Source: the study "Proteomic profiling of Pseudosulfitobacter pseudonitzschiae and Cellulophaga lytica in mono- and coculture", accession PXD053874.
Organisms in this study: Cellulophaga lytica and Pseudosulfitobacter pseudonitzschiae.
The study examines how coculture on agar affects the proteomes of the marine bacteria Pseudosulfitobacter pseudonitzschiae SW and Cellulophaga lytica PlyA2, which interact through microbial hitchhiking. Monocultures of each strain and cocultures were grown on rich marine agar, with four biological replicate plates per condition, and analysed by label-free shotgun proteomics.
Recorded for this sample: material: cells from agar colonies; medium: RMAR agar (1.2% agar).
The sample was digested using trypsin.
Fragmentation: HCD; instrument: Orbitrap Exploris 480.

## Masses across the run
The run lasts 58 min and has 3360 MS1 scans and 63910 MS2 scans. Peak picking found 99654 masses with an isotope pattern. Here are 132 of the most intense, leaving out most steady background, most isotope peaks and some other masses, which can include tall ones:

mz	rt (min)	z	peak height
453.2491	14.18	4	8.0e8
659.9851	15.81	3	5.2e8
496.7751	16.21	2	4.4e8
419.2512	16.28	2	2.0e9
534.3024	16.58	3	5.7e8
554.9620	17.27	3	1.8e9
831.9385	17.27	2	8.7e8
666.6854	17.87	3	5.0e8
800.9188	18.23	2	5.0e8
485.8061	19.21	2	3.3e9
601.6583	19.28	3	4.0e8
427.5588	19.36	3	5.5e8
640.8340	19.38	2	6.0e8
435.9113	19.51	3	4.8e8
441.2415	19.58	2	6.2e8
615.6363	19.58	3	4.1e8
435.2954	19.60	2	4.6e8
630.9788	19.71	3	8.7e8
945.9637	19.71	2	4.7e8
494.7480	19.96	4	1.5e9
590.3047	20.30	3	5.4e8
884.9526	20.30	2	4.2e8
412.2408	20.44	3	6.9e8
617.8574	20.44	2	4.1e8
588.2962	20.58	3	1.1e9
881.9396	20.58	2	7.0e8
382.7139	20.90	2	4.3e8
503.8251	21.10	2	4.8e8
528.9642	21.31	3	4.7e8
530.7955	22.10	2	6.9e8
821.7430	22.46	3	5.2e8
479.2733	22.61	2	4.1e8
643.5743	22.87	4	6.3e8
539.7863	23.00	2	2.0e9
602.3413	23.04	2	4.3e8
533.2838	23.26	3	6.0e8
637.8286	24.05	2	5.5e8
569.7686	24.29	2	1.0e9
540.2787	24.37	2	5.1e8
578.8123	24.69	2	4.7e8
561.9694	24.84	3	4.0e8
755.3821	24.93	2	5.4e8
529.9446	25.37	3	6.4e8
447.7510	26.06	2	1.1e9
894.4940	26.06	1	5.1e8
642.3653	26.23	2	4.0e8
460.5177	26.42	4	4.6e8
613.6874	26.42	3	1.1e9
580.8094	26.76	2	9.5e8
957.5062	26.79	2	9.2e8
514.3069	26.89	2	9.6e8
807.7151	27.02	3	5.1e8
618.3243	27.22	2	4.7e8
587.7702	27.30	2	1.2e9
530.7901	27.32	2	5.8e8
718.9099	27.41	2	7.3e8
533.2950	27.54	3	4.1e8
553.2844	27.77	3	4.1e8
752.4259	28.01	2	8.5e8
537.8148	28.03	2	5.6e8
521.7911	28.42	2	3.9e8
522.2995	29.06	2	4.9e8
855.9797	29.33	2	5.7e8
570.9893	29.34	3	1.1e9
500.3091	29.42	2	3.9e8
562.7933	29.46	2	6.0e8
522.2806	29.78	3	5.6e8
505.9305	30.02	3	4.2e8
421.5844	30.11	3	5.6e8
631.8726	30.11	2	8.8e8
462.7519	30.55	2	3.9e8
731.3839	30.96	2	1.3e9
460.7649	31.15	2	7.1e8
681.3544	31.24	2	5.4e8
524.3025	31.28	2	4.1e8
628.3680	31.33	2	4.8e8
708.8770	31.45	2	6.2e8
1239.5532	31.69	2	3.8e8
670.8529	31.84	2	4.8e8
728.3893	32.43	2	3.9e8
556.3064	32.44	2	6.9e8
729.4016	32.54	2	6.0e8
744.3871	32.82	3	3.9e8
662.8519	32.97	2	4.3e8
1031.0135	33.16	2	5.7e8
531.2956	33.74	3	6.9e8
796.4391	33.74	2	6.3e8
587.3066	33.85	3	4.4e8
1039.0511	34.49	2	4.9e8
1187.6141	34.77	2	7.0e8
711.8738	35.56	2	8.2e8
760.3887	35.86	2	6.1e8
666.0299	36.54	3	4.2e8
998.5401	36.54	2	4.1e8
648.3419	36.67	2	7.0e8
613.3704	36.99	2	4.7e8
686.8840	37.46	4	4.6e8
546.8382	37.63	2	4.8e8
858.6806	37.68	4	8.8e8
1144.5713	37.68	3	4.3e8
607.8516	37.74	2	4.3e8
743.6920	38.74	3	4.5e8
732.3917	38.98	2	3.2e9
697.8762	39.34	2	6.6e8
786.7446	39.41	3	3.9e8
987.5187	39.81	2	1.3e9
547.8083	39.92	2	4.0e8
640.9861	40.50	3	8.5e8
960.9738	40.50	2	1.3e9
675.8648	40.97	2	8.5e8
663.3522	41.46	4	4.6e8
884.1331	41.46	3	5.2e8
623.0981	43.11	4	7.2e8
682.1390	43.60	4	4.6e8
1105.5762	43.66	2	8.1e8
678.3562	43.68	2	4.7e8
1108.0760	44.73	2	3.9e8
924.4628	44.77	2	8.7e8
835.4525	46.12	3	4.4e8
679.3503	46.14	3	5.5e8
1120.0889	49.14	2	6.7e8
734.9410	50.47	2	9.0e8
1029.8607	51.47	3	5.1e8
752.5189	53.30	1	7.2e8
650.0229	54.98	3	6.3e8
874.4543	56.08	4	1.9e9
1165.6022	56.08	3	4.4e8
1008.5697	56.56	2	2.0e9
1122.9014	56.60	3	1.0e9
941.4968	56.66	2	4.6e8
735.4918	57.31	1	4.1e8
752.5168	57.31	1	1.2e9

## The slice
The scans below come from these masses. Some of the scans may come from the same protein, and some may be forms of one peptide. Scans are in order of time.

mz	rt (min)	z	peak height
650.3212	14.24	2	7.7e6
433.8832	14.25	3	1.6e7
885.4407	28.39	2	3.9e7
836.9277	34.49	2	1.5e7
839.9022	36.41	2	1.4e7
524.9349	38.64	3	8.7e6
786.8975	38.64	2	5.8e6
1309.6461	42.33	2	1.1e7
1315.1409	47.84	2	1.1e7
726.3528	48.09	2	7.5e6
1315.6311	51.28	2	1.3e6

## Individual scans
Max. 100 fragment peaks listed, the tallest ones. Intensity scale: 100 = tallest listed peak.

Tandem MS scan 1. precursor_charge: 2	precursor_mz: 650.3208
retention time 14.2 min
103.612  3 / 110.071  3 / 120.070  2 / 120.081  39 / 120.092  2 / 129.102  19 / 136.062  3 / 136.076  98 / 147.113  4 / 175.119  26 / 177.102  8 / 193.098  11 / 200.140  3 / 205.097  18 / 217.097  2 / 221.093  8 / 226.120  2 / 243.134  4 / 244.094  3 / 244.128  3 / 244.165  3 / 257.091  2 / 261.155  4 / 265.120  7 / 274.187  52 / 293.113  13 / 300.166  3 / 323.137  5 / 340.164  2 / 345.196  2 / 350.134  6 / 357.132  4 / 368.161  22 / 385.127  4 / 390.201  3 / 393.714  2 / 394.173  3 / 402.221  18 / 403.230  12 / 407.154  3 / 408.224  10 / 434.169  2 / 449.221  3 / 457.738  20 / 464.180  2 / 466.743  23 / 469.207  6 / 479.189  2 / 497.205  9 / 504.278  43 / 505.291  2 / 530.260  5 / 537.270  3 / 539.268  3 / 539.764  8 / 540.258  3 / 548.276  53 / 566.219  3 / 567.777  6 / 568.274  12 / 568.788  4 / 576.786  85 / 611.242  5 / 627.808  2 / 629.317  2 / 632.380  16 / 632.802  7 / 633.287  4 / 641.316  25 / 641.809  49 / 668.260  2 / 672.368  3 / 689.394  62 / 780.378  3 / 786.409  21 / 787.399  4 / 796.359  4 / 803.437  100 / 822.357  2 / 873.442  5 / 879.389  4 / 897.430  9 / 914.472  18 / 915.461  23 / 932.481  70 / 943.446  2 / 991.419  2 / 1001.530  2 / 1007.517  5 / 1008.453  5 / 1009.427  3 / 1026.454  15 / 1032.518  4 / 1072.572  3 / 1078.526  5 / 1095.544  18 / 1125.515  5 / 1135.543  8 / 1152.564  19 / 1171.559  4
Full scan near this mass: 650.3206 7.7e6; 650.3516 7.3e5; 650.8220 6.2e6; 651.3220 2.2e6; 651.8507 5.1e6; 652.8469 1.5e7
Match: FGYENGKTEVR - 0.99
Fragment ions: 120.081 imm. F, 136.076 imm. Y, 175.119 y1, 177.102 a2, 193.098 internal GY-CO, 205.097 b2, 221.093 internal GY, 244.094 internal EN, 265.120 internal YE-CO, 274.187 y2, 293.113 internal YE, 300.166 internal NGK, 340.164 a3, 350.134 internal GYE, 368.161 b3, 402.221 y7++, 403.230 y3, 407.154 internal YEN, 457.738 y8-H2O++, 464.180 internal GYEN, 466.743 y8++, 469.207 a4, 479.189 b4-H2O, 497.205 b4, 504.278 y4, 539.268 y9-H2O++, 539.764 y9-NH3++, 548.276 y9++, 567.777 y10-H2O++, 568.274 y10-NH3++, 576.786 y10++, 611.242 b5, 641.316 prec-H2O++, 641.809 prec-NH3++, 672.368 y6-NH3, 689.394 y6, 786.409 y7-NH3, 796.359 b7, 803.437 y7, 914.472 y8-H2O, 915.461 y8-NH3, 932.481 y8, 1009.427 b9-NH3, 1026.454 b9, 1078.526 y9-NH3, 1095.544 y9, 1125.515 b10, 1135.543 y10-NH3, 1152.564 y10

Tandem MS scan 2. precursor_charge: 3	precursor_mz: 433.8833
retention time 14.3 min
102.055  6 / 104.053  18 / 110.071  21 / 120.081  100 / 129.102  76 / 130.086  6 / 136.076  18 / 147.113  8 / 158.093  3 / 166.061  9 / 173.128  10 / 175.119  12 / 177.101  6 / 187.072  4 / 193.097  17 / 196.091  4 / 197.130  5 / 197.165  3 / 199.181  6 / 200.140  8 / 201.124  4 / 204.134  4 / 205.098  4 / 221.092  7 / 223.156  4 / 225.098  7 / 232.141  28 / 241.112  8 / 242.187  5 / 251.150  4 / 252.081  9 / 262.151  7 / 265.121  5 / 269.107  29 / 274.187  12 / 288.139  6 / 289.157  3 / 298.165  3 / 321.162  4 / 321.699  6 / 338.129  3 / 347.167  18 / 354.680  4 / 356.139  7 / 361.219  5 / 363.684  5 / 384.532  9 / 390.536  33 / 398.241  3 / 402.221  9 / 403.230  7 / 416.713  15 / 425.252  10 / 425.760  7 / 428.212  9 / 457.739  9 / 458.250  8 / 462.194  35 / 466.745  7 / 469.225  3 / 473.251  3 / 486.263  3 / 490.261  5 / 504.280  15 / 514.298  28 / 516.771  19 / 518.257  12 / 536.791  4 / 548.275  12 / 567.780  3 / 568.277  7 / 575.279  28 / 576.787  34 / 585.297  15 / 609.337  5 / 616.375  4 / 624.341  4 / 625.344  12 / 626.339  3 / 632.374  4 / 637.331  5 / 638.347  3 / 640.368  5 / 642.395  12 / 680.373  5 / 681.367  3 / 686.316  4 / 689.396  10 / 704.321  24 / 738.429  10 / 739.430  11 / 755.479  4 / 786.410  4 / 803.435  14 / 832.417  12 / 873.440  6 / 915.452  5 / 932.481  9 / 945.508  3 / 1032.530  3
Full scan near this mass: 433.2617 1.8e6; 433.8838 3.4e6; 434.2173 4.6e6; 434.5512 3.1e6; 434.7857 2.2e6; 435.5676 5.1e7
Same neutral mass as scan 1, in a different charge state and at about the same time. The peaks in common include that scan's y4, y6, y7, y7++, y8, y8++, y9++ and y10++.
Match: FGYENGKTEVR - 0.99
Fragment ions: 102.055 imm. E, 120.081 imm. F, 136.076 imm. Y, 158.093 y1-NH3, 175.119 y1, 177.101 a2, 205.098 b2, 274.187 y2, 402.221 y7++, 403.230 y3, 428.212 prec-NH3+++, 457.739 y8-H2O++, 466.745 y8++, 486.263 y4-H2O, 504.280 y4, 548.275 y9++, 567.780 y10-H2O++, 568.277 y10-NH3++, 576.787 y10++, 632.374 y5, 689.396 y6, 786.410 y7-NH3, 803.435 y7, 915.452 y8-NH3, 932.481 y8

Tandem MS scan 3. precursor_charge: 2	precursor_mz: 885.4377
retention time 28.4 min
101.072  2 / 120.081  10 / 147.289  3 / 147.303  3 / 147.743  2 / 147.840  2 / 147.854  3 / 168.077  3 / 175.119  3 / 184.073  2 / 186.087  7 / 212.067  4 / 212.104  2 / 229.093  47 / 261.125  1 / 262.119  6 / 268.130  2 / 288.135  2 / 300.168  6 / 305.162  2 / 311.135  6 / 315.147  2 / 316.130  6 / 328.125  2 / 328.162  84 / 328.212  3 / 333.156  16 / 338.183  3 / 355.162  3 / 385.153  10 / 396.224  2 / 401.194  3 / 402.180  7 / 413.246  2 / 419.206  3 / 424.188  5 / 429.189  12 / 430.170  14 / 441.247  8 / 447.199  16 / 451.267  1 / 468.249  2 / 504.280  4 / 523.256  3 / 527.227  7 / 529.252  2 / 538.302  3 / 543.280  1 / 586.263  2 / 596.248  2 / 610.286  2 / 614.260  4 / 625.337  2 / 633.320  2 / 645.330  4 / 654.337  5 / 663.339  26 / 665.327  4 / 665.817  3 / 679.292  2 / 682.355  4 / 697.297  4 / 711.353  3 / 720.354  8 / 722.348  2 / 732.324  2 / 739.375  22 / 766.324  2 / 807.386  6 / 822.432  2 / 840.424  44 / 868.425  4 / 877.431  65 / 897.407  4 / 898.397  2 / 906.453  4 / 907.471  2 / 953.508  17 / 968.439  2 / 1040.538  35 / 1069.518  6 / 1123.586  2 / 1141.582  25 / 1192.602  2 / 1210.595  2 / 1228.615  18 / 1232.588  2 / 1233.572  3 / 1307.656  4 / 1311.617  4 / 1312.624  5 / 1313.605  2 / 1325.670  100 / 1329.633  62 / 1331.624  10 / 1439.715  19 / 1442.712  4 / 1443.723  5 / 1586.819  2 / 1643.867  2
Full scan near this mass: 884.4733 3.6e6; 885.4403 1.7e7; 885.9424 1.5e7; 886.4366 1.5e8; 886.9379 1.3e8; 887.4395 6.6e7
Match: NNVIPYYVSSEAANTK - 0.99
Fragment ions: 212.067 b2-NH3, 229.093 b2, 300.168 a3, 311.135 b3-NH3, 328.162 b3, 424.188 internal PYY, 441.247 b4, 504.280 y5, 523.256 internal PYYV, 538.302 b5, 610.286 internal PYYVS, 633.320 y6, 665.327 y12++, 720.354 y7, 807.386 y8, 906.453 y9, 1069.518 y10, 1232.588 y11, 1311.617 y12-H2O, 1312.624 y12-H2O 13C, 1329.633 y12, 1442.712 y13, 1443.723 y13 13C
Probably mixed in: QGFNPSTSITGGSSIYR, charge 2, m/z 886.44; its peaks: 175.119 y1, 186.087 b2, 333.156 b3, 338.183 y2, 447.199 b4, 451.267 y3, 682.355 y6, 739.375 y7, 840.424 y8, 953.508 y9, 1040.538 y10, 1141.582 y11, 1228.615 y12, 1325.670 y13, 1439.715 y14

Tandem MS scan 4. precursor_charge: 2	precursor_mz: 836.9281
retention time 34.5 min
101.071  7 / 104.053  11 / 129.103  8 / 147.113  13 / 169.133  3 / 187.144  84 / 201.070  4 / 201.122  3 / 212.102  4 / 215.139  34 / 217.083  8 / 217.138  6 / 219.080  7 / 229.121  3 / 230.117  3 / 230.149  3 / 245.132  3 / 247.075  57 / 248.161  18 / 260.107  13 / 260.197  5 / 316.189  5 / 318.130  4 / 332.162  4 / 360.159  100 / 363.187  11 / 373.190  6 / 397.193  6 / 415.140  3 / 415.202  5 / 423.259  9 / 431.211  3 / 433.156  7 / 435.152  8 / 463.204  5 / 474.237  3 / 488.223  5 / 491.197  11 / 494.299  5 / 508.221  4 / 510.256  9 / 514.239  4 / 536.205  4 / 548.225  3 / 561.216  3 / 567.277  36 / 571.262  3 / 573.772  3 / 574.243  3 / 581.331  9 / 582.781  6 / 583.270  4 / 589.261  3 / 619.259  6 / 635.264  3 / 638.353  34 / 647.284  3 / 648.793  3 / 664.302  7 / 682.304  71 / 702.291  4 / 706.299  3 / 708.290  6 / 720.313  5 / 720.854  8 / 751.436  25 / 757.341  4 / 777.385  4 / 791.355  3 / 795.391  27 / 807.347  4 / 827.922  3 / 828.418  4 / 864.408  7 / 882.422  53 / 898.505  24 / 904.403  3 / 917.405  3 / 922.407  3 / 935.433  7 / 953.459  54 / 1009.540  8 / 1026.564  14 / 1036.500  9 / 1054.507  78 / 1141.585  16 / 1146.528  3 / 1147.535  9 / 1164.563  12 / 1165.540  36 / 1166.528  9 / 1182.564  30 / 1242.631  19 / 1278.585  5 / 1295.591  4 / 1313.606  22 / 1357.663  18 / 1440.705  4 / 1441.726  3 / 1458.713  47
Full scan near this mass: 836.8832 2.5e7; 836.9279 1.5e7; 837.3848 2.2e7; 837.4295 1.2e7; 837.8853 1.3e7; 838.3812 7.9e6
Match: TITDTDQFLGSAYLK - 0.99
Fragment ions: 101.071 imm. Q, 129.103 y1-H2O, 147.113 y1, 187.144 a2, 215.139 b2, 260.197 y2, 316.189 b3, 318.130 internal TDT, 423.259 y3, 431.211 b4, 433.156 internal TDTD, 494.299 y4, 581.331 y5, 638.353 y6, 647.284 b6, 720.854 y13-H2O++, 751.436 y7, 757.341 b7-H2O, 827.922 prec-H2O++, 828.418 prec-NH3++, 898.505 y8, 904.403 b8-H2O, 922.407 b8, 1009.540 y9-NH3, 1026.564 y9, 1141.585 y10, 1242.631 y11, 1357.663 y12, 1440.705 y13-H2O, 1458.713 y13

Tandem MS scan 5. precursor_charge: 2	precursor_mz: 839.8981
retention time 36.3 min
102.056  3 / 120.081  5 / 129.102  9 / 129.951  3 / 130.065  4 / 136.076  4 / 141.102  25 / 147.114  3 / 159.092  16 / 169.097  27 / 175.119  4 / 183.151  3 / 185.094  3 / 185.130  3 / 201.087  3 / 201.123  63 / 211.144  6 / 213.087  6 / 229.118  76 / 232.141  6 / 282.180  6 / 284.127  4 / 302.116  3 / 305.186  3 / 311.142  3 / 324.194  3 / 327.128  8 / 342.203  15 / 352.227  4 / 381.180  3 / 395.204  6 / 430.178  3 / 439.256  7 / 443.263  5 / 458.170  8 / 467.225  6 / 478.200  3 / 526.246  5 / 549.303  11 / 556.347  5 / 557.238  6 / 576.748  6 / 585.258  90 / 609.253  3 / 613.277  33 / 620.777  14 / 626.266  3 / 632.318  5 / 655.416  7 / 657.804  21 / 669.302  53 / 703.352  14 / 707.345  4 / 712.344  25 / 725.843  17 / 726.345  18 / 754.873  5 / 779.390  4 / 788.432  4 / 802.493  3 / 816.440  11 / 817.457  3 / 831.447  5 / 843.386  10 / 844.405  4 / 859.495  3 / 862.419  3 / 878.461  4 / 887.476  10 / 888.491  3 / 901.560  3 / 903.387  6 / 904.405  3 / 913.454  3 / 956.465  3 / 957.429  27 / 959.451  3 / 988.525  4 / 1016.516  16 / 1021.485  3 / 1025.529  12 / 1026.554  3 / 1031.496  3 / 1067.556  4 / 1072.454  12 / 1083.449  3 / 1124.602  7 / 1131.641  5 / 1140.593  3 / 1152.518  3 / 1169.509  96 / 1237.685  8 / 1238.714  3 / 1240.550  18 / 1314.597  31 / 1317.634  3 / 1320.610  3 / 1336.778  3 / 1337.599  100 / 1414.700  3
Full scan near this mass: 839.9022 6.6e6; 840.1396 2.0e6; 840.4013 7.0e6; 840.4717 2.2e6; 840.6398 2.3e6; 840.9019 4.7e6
Match: DILPAPDNMVSMYGR - 0.90
Fragment ions: 136.076 imm. Y, 141.102 internal PA-CO, 169.097 internal PA, 175.119 y1, 183.151 internal LP-CO, 185.094 internal PD-CO, 201.123 a2, 211.144 internal LP, 213.087 internal PD, 229.118 b2, 232.141 y2, 282.180 internal LPA, 324.194 b3-H2O, 327.128 internal PDN, 342.203 b3, 381.180 internal PAPD, 395.204 y3, 439.256 b4, 458.170 internal PDNM, 526.246 y4, 557.238 internal PDNMV, 576.748 y10-NH3++, 585.258 y10++, 613.277 y5, 620.777 y11++, 669.302 y12++, 712.344 y6, 725.843 y13++, 726.345 y13++ 13C, 843.386 y7, 957.429 y8, 1072.454 y9, 1169.509 y10, 1240.550 y11, 1337.599 y12
Probably mixed in: KGSAVLVFVTEPFSAK, charge 2, m/z 840.48; its peaks: 147.114 y1, 443.263 b5, 549.303 y5, 556.347 b6, 655.416 b7, 779.390 y7, 878.461 y8, 1025.529 y9, 1124.602 y10, 1131.641 b11, 1237.685 y11

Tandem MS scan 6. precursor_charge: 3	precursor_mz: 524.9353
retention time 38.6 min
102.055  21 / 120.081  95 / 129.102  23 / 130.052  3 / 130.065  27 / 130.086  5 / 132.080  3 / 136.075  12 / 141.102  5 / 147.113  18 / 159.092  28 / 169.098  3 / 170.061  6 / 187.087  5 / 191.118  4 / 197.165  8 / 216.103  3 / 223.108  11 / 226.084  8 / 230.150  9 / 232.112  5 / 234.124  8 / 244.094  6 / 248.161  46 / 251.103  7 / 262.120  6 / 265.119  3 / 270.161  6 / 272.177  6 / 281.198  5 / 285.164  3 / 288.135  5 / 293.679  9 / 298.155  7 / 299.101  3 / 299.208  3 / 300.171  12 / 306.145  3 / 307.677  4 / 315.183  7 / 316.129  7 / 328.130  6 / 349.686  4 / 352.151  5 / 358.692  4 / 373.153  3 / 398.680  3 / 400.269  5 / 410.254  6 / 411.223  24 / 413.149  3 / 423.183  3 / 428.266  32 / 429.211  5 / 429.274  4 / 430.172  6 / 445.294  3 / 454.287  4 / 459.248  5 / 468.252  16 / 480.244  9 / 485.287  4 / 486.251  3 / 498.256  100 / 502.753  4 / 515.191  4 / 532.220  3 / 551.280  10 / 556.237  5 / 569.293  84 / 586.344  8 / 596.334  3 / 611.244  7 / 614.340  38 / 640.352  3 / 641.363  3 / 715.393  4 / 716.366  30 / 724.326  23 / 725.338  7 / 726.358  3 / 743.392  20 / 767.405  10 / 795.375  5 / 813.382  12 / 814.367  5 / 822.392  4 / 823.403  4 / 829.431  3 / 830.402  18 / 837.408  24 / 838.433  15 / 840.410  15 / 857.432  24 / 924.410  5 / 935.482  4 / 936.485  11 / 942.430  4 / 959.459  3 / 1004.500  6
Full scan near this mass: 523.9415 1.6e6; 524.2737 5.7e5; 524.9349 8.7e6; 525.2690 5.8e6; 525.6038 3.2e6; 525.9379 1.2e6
Match: KWLWENFASYTK - 0.99
Fragment ions: 102.055 imm. E, 120.081 imm. F, 129.102 y1-H2O, 130.086 y1-NH3, 136.075 imm. Y, 147.113 y1, 159.092 imm. W, 223.108 internal SY-CO, 226.084 internal EN-H2O, 230.150 y2-H2O, 234.124 internal NF-CO, 244.094 internal EN, 248.161 y2, 251.103 internal SY, 262.120 internal NF, 265.119 internal YT, 272.177 internal WL-CO, 288.135 internal WE-CO, 298.155 b2-NH3, 300.171 internal WL, 306.145 internal FAS, 307.677 b4++, 315.183 b2, 316.129 internal WE, 352.151 internal SYT, 400.269 a3, 410.254 b3-H2O, 411.223 y3, 428.266 b3, 429.211 internal LWE, 430.172 internal WEN, 480.244 y4-H2O, 486.251 internal WLW, 498.256 y4, 502.753 b7++, 551.280 y5-H2O, 569.293 y5, 596.334 b4-H2O, 614.340 b4, 715.393 a5, 716.366 y6, 726.358 b5-NH3, 743.392 b5, 813.382 y7-NH3, 829.431 a6, 830.402 y7, 840.410 b6-NH3, 857.432 b6, 942.430 y8-NH3, 1004.500 b7

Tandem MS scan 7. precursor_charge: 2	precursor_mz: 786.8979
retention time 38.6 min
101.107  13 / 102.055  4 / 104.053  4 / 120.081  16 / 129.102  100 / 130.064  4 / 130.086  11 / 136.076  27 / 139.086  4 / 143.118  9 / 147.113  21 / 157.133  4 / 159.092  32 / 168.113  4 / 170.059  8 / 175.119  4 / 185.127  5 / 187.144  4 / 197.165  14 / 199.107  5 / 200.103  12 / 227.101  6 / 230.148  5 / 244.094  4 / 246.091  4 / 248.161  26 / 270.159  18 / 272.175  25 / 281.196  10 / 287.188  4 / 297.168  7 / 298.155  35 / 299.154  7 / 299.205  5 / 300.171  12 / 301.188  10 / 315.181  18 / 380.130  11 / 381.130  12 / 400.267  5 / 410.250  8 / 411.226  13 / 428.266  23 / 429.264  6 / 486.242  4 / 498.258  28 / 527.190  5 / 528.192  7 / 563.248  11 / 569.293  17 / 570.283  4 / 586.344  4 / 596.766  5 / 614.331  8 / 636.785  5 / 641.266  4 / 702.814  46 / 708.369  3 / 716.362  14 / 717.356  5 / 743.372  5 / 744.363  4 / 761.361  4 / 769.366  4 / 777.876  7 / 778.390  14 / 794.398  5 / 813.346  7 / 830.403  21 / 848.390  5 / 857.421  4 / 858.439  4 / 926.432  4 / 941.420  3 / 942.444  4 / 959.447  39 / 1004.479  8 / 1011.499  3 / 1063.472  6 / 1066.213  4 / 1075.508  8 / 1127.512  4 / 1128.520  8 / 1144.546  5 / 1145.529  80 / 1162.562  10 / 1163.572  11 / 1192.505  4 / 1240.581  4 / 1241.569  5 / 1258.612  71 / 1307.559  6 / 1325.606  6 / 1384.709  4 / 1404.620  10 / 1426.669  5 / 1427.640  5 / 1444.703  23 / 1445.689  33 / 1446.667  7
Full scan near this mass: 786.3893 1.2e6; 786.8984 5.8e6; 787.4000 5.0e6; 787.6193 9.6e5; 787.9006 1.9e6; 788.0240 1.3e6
The same neutral mass as scan 6, in a different charge state and at about the same time. The peaks in common include that scan's b6, y1, y2, y3, y4, y5, y6 and y7.
Match: KWLWENFASYTK - 0.99
Fragment ions: 101.107 a1, 102.055 imm. E, 120.081 imm. F, 129.102 y1-H2O, 130.086 y1-NH3, 136.076 imm. Y, 147.113 y1, 159.092 imm. W, 230.148 y2-H2O, 244.094 internal EN, 248.161 y2, 272.175 internal WL-CO, 287.188 a2, 297.168 b2-H2O, 298.155 b2-NH3, 300.171 internal WL, 315.181 b2, 400.267 a3, 410.250 b3-H2O, 411.226 y3, 428.266 b3, 498.258 y4, 569.293 y5, 716.362 y6, 778.390 prec-NH3++, 830.403 y7, 857.421 b6, 959.447 y8, 1127.512 y9-H2O, 1144.546 b9-H2O, 1145.529 y9, 1162.562 b9, 1163.572 b9 13C, 1241.569 y10-NH3, 1258.612 y10, 1426.669 b11, 1444.703 y11

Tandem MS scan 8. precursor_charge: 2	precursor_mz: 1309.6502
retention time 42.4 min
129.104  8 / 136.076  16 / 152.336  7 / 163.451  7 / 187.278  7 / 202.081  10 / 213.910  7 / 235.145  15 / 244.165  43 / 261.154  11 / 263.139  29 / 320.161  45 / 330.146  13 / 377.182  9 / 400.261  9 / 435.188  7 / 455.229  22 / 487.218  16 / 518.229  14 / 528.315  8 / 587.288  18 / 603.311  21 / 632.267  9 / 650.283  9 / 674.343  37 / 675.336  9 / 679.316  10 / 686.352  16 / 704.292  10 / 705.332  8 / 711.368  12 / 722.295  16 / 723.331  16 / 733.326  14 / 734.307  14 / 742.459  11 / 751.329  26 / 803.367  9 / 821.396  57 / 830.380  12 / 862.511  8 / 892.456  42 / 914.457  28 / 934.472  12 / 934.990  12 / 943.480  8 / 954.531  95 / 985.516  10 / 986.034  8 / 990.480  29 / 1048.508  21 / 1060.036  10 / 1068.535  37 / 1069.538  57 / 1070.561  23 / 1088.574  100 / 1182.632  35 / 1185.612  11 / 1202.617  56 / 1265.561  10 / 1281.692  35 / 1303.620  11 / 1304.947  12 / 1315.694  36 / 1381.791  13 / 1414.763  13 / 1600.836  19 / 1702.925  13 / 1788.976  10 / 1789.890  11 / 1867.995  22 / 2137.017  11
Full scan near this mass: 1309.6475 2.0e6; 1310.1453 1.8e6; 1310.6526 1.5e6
Match: VYGYPSYSTGEVINPVAFANDINK - 0.99
Fragment ions: 129.104 y1-H2O, 136.076 imm. Y, 235.145 a2, 261.154 y2, 263.139 b2, 320.161 b3, 435.188 internal PSYS, 603.311 y5, 674.343 y6, 830.380 b7, 892.456 y8, 1068.535 y20++, 1070.561 y10-H2O, 1088.574 y10, 1202.617 y11, 1315.694 y12, 1414.763 y13, 1600.836 y15

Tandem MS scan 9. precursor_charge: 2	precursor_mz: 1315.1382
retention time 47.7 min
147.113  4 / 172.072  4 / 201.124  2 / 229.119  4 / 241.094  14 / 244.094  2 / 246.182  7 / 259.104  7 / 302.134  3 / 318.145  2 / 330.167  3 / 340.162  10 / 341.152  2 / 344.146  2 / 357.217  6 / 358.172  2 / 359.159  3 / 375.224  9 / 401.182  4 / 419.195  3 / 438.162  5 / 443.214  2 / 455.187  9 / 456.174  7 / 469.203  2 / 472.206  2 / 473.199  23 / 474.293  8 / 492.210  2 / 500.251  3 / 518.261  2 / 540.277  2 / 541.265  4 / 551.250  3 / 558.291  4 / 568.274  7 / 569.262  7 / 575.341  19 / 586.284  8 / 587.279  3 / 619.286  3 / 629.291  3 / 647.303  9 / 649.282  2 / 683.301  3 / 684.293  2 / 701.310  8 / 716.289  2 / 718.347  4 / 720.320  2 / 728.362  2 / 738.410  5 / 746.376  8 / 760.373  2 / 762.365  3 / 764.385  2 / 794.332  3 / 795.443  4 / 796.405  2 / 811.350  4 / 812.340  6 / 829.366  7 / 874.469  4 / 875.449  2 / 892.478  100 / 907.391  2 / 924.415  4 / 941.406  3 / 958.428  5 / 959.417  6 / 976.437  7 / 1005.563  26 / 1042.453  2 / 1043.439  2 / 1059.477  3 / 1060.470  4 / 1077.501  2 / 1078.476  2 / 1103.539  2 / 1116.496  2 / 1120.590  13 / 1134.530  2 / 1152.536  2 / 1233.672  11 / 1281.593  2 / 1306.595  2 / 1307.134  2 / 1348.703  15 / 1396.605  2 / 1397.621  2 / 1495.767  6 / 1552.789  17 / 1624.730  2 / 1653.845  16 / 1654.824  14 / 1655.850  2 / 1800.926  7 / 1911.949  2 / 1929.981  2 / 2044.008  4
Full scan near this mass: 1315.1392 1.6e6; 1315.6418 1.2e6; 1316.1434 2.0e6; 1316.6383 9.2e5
Match: NGSVDIDQFTGFDLDLPGYTVEVK - 0.99
Fragment ions: 147.113 y1, 172.072 b2, 201.124 internal TV, 229.119 internal DI, 241.094 b3-H2O, 244.094 internal DQ, 246.182 y2, 259.104 b3, 302.134 internal SVD, 318.145 internal PGY, 330.167 internal TVE, 340.162 b4-H2O, 344.146 internal DID, 357.217 y3-H2O, 358.172 b4, 359.159 internal GSVD, 375.224 y3, 419.195 internal PGYT, 443.214 internal VDID, 455.187 b5-H2O, 456.174 b5-NH3, 472.206 internal DIDQ, 473.199 b5, 474.293 y4, 492.210 internal DQFT, 518.261 internal PGYTV, 558.291 a6, 568.274 b6-H2O, 569.262 b6-NH3, 575.341 y5, 586.284 b6, 647.303 internal PGYTVE, 683.301 b7-H2O, 701.310 b7, 738.410 y6, 811.350 b8-H2O, 812.340 b8-NH3, 829.366 b8, 874.469 y8-H2O, 875.449 y8-NH3, 892.478 y8, 958.428 b9-H2O, 959.417 b9-NH3, 976.437 b9, 1005.563 y9, 1059.477 b10-H2O, 1060.470 b10-NH3, 1116.496 b11-H2O, 1120.590 y10, 1233.672 y11, 1348.703 y12, 1396.605 b13, 1495.767 y13, 1552.789 y14, 1624.730 b15, 1653.845 y15, 1800.926 y16, 1911.949 y17-NH3, 2044.008 y18

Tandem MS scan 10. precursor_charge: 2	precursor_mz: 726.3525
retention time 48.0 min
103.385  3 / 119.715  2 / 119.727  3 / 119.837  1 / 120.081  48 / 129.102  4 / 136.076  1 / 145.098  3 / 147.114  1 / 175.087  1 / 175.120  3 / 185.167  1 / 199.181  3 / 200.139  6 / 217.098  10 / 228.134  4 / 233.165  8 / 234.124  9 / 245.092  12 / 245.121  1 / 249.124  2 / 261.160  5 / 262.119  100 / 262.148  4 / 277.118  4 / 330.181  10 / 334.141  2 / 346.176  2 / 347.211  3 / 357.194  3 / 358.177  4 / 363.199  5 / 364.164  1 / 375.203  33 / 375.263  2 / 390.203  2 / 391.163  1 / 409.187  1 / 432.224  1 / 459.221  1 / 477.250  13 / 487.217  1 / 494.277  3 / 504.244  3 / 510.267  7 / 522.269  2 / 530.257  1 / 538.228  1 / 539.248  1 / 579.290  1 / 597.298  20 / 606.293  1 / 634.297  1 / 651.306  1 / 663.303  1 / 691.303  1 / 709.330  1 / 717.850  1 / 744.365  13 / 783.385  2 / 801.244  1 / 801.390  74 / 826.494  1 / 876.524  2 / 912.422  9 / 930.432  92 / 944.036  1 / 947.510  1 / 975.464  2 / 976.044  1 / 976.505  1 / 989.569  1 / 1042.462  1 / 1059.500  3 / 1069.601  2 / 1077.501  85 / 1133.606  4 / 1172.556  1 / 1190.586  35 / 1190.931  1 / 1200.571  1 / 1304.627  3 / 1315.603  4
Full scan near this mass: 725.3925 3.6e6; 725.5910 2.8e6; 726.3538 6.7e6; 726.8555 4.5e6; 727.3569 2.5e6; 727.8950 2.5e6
Match: FNLFEGFSFTSR - 0.99
Fragment ions: 120.081 imm. F, 175.120 y1, 200.139 internal NL-CO, 228.134 internal NL, 233.165 internal LF-CO, 234.124 a2, 245.092 b2-NH3, 249.124 internal FT, 261.160 internal LF, 262.119 b2, 262.148 y2, 277.118 internal FE, 334.141 internal FEG, 346.176 y3-NH3, 347.211 a3, 357.194 b3-H2O, 358.177 b3-NH3, 363.199 y3, 375.203 b3, 390.203 internal LFE, 494.277 a4, 504.244 internal NLFE, 510.267 y4, 522.269 b4, 539.248 y9++, 579.290 y5-H2O, 597.298 y5, 691.303 b6-NH3, 744.365 y6, 783.385 y7-H2O, 801.390 y7, 912.422 y8-H2O, 930.432 y8, 1059.500 y9-H2O, 1077.501 y9, 1190.586 y10, 1304.627 y11

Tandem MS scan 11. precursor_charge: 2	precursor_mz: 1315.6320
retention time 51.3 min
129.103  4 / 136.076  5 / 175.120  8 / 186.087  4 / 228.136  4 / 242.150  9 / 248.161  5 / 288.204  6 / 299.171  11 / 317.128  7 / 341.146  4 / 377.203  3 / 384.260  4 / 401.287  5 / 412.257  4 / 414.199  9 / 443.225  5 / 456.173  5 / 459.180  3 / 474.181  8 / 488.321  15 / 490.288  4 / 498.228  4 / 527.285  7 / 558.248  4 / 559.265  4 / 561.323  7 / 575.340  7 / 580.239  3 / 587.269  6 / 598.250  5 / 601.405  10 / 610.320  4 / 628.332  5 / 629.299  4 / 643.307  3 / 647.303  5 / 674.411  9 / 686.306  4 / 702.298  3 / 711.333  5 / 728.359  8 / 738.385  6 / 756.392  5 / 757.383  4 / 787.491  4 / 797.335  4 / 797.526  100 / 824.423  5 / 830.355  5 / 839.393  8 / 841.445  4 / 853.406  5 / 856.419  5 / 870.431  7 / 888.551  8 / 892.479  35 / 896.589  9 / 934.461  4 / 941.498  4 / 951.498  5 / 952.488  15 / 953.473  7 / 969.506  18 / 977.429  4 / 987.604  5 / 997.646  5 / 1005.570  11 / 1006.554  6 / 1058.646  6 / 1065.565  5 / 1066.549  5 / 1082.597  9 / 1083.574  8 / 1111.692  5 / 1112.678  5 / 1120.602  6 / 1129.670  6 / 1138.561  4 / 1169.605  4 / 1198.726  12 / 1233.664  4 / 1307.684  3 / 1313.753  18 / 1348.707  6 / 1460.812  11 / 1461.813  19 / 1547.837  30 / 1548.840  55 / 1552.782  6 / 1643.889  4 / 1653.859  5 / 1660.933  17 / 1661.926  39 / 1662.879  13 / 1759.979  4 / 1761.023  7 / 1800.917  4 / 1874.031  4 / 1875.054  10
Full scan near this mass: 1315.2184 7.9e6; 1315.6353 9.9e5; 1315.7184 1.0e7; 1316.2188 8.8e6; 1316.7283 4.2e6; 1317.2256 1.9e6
Against scan 9, the neutral mass is about 0.99 Da heavier. The peaks in common include scan 9's y8, y9, y10, y11, y12, y14, y15 and y16. Moved by the same mass: that scan's b5 to 474.181, b6 to 587.269, b7 to 702.298, b8 to 830.355, b9 to 977.429.
Match: N[Deamidated]GSVDIDQFTGFDLDLPGYTVEVK - 0.85
Fragment ions: 129.103 y1-H2O, 136.076 imm. Y, 341.146 b4-H2O, 456.173 b5-H2O, 474.181 b5, 575.340 y5, 587.269 b6, 702.298 b7, 830.355 b8, 892.479 y8, 977.429 b9, 1005.570 y9, 1120.602 y10, 1233.664 y11, 1348.707 y12, 1552.782 y14, 1653.859 y15, 1800.917 y16

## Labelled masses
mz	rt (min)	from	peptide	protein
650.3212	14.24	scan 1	FGYENGKTEVR	TonB-dependent receptor plug (F0RGW7)
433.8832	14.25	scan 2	FGYENGKTEVR	TonB-dependent receptor plug (F0RGW7)
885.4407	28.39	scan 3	NNVIPYYVSSEAANTK	TonB-dependent receptor plug (F0RGW7)
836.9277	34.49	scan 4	TITDTDQFLGSAYLK	TonB-dependent receptor plug (F0RGW7)
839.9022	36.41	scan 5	DILPAPDNMVSMYGR	TonB-dependent receptor plug (F0RGW7)
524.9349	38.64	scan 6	KWLWENFASYTK	TonB-dependent receptor plug (F0RGW7)
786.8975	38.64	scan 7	KWLWENFASYTK	TonB-dependent receptor plug (F0RGW7)
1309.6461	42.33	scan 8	VYGYPSYSTGEVINPVAFANDINK	TonB-dependent receptor plug (F0RGW7)
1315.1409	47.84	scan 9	NGSVDIDQFTGFDLDLPGYTVEVK	TonB-dependent receptor plug (F0RGW7)
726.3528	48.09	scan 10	FNLFEGFSFTSR	TonB-dependent receptor plug (F0RGW7)
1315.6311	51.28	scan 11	N[Deamidated]GSVDIDQFTGFDLDLPGYTVEVK	TonB-dependent receptor plug (F0RGW7)

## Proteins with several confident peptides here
- Scans 1, 2, 3, 4, 5, 6, 7, 8, 9, 10 and 11: 8 peptides of TonB-dependent receptor plug (Celly_2352, F0RGW7). These scans cover residues 411-488, 500-511 and 538-576 of its 1010 residues.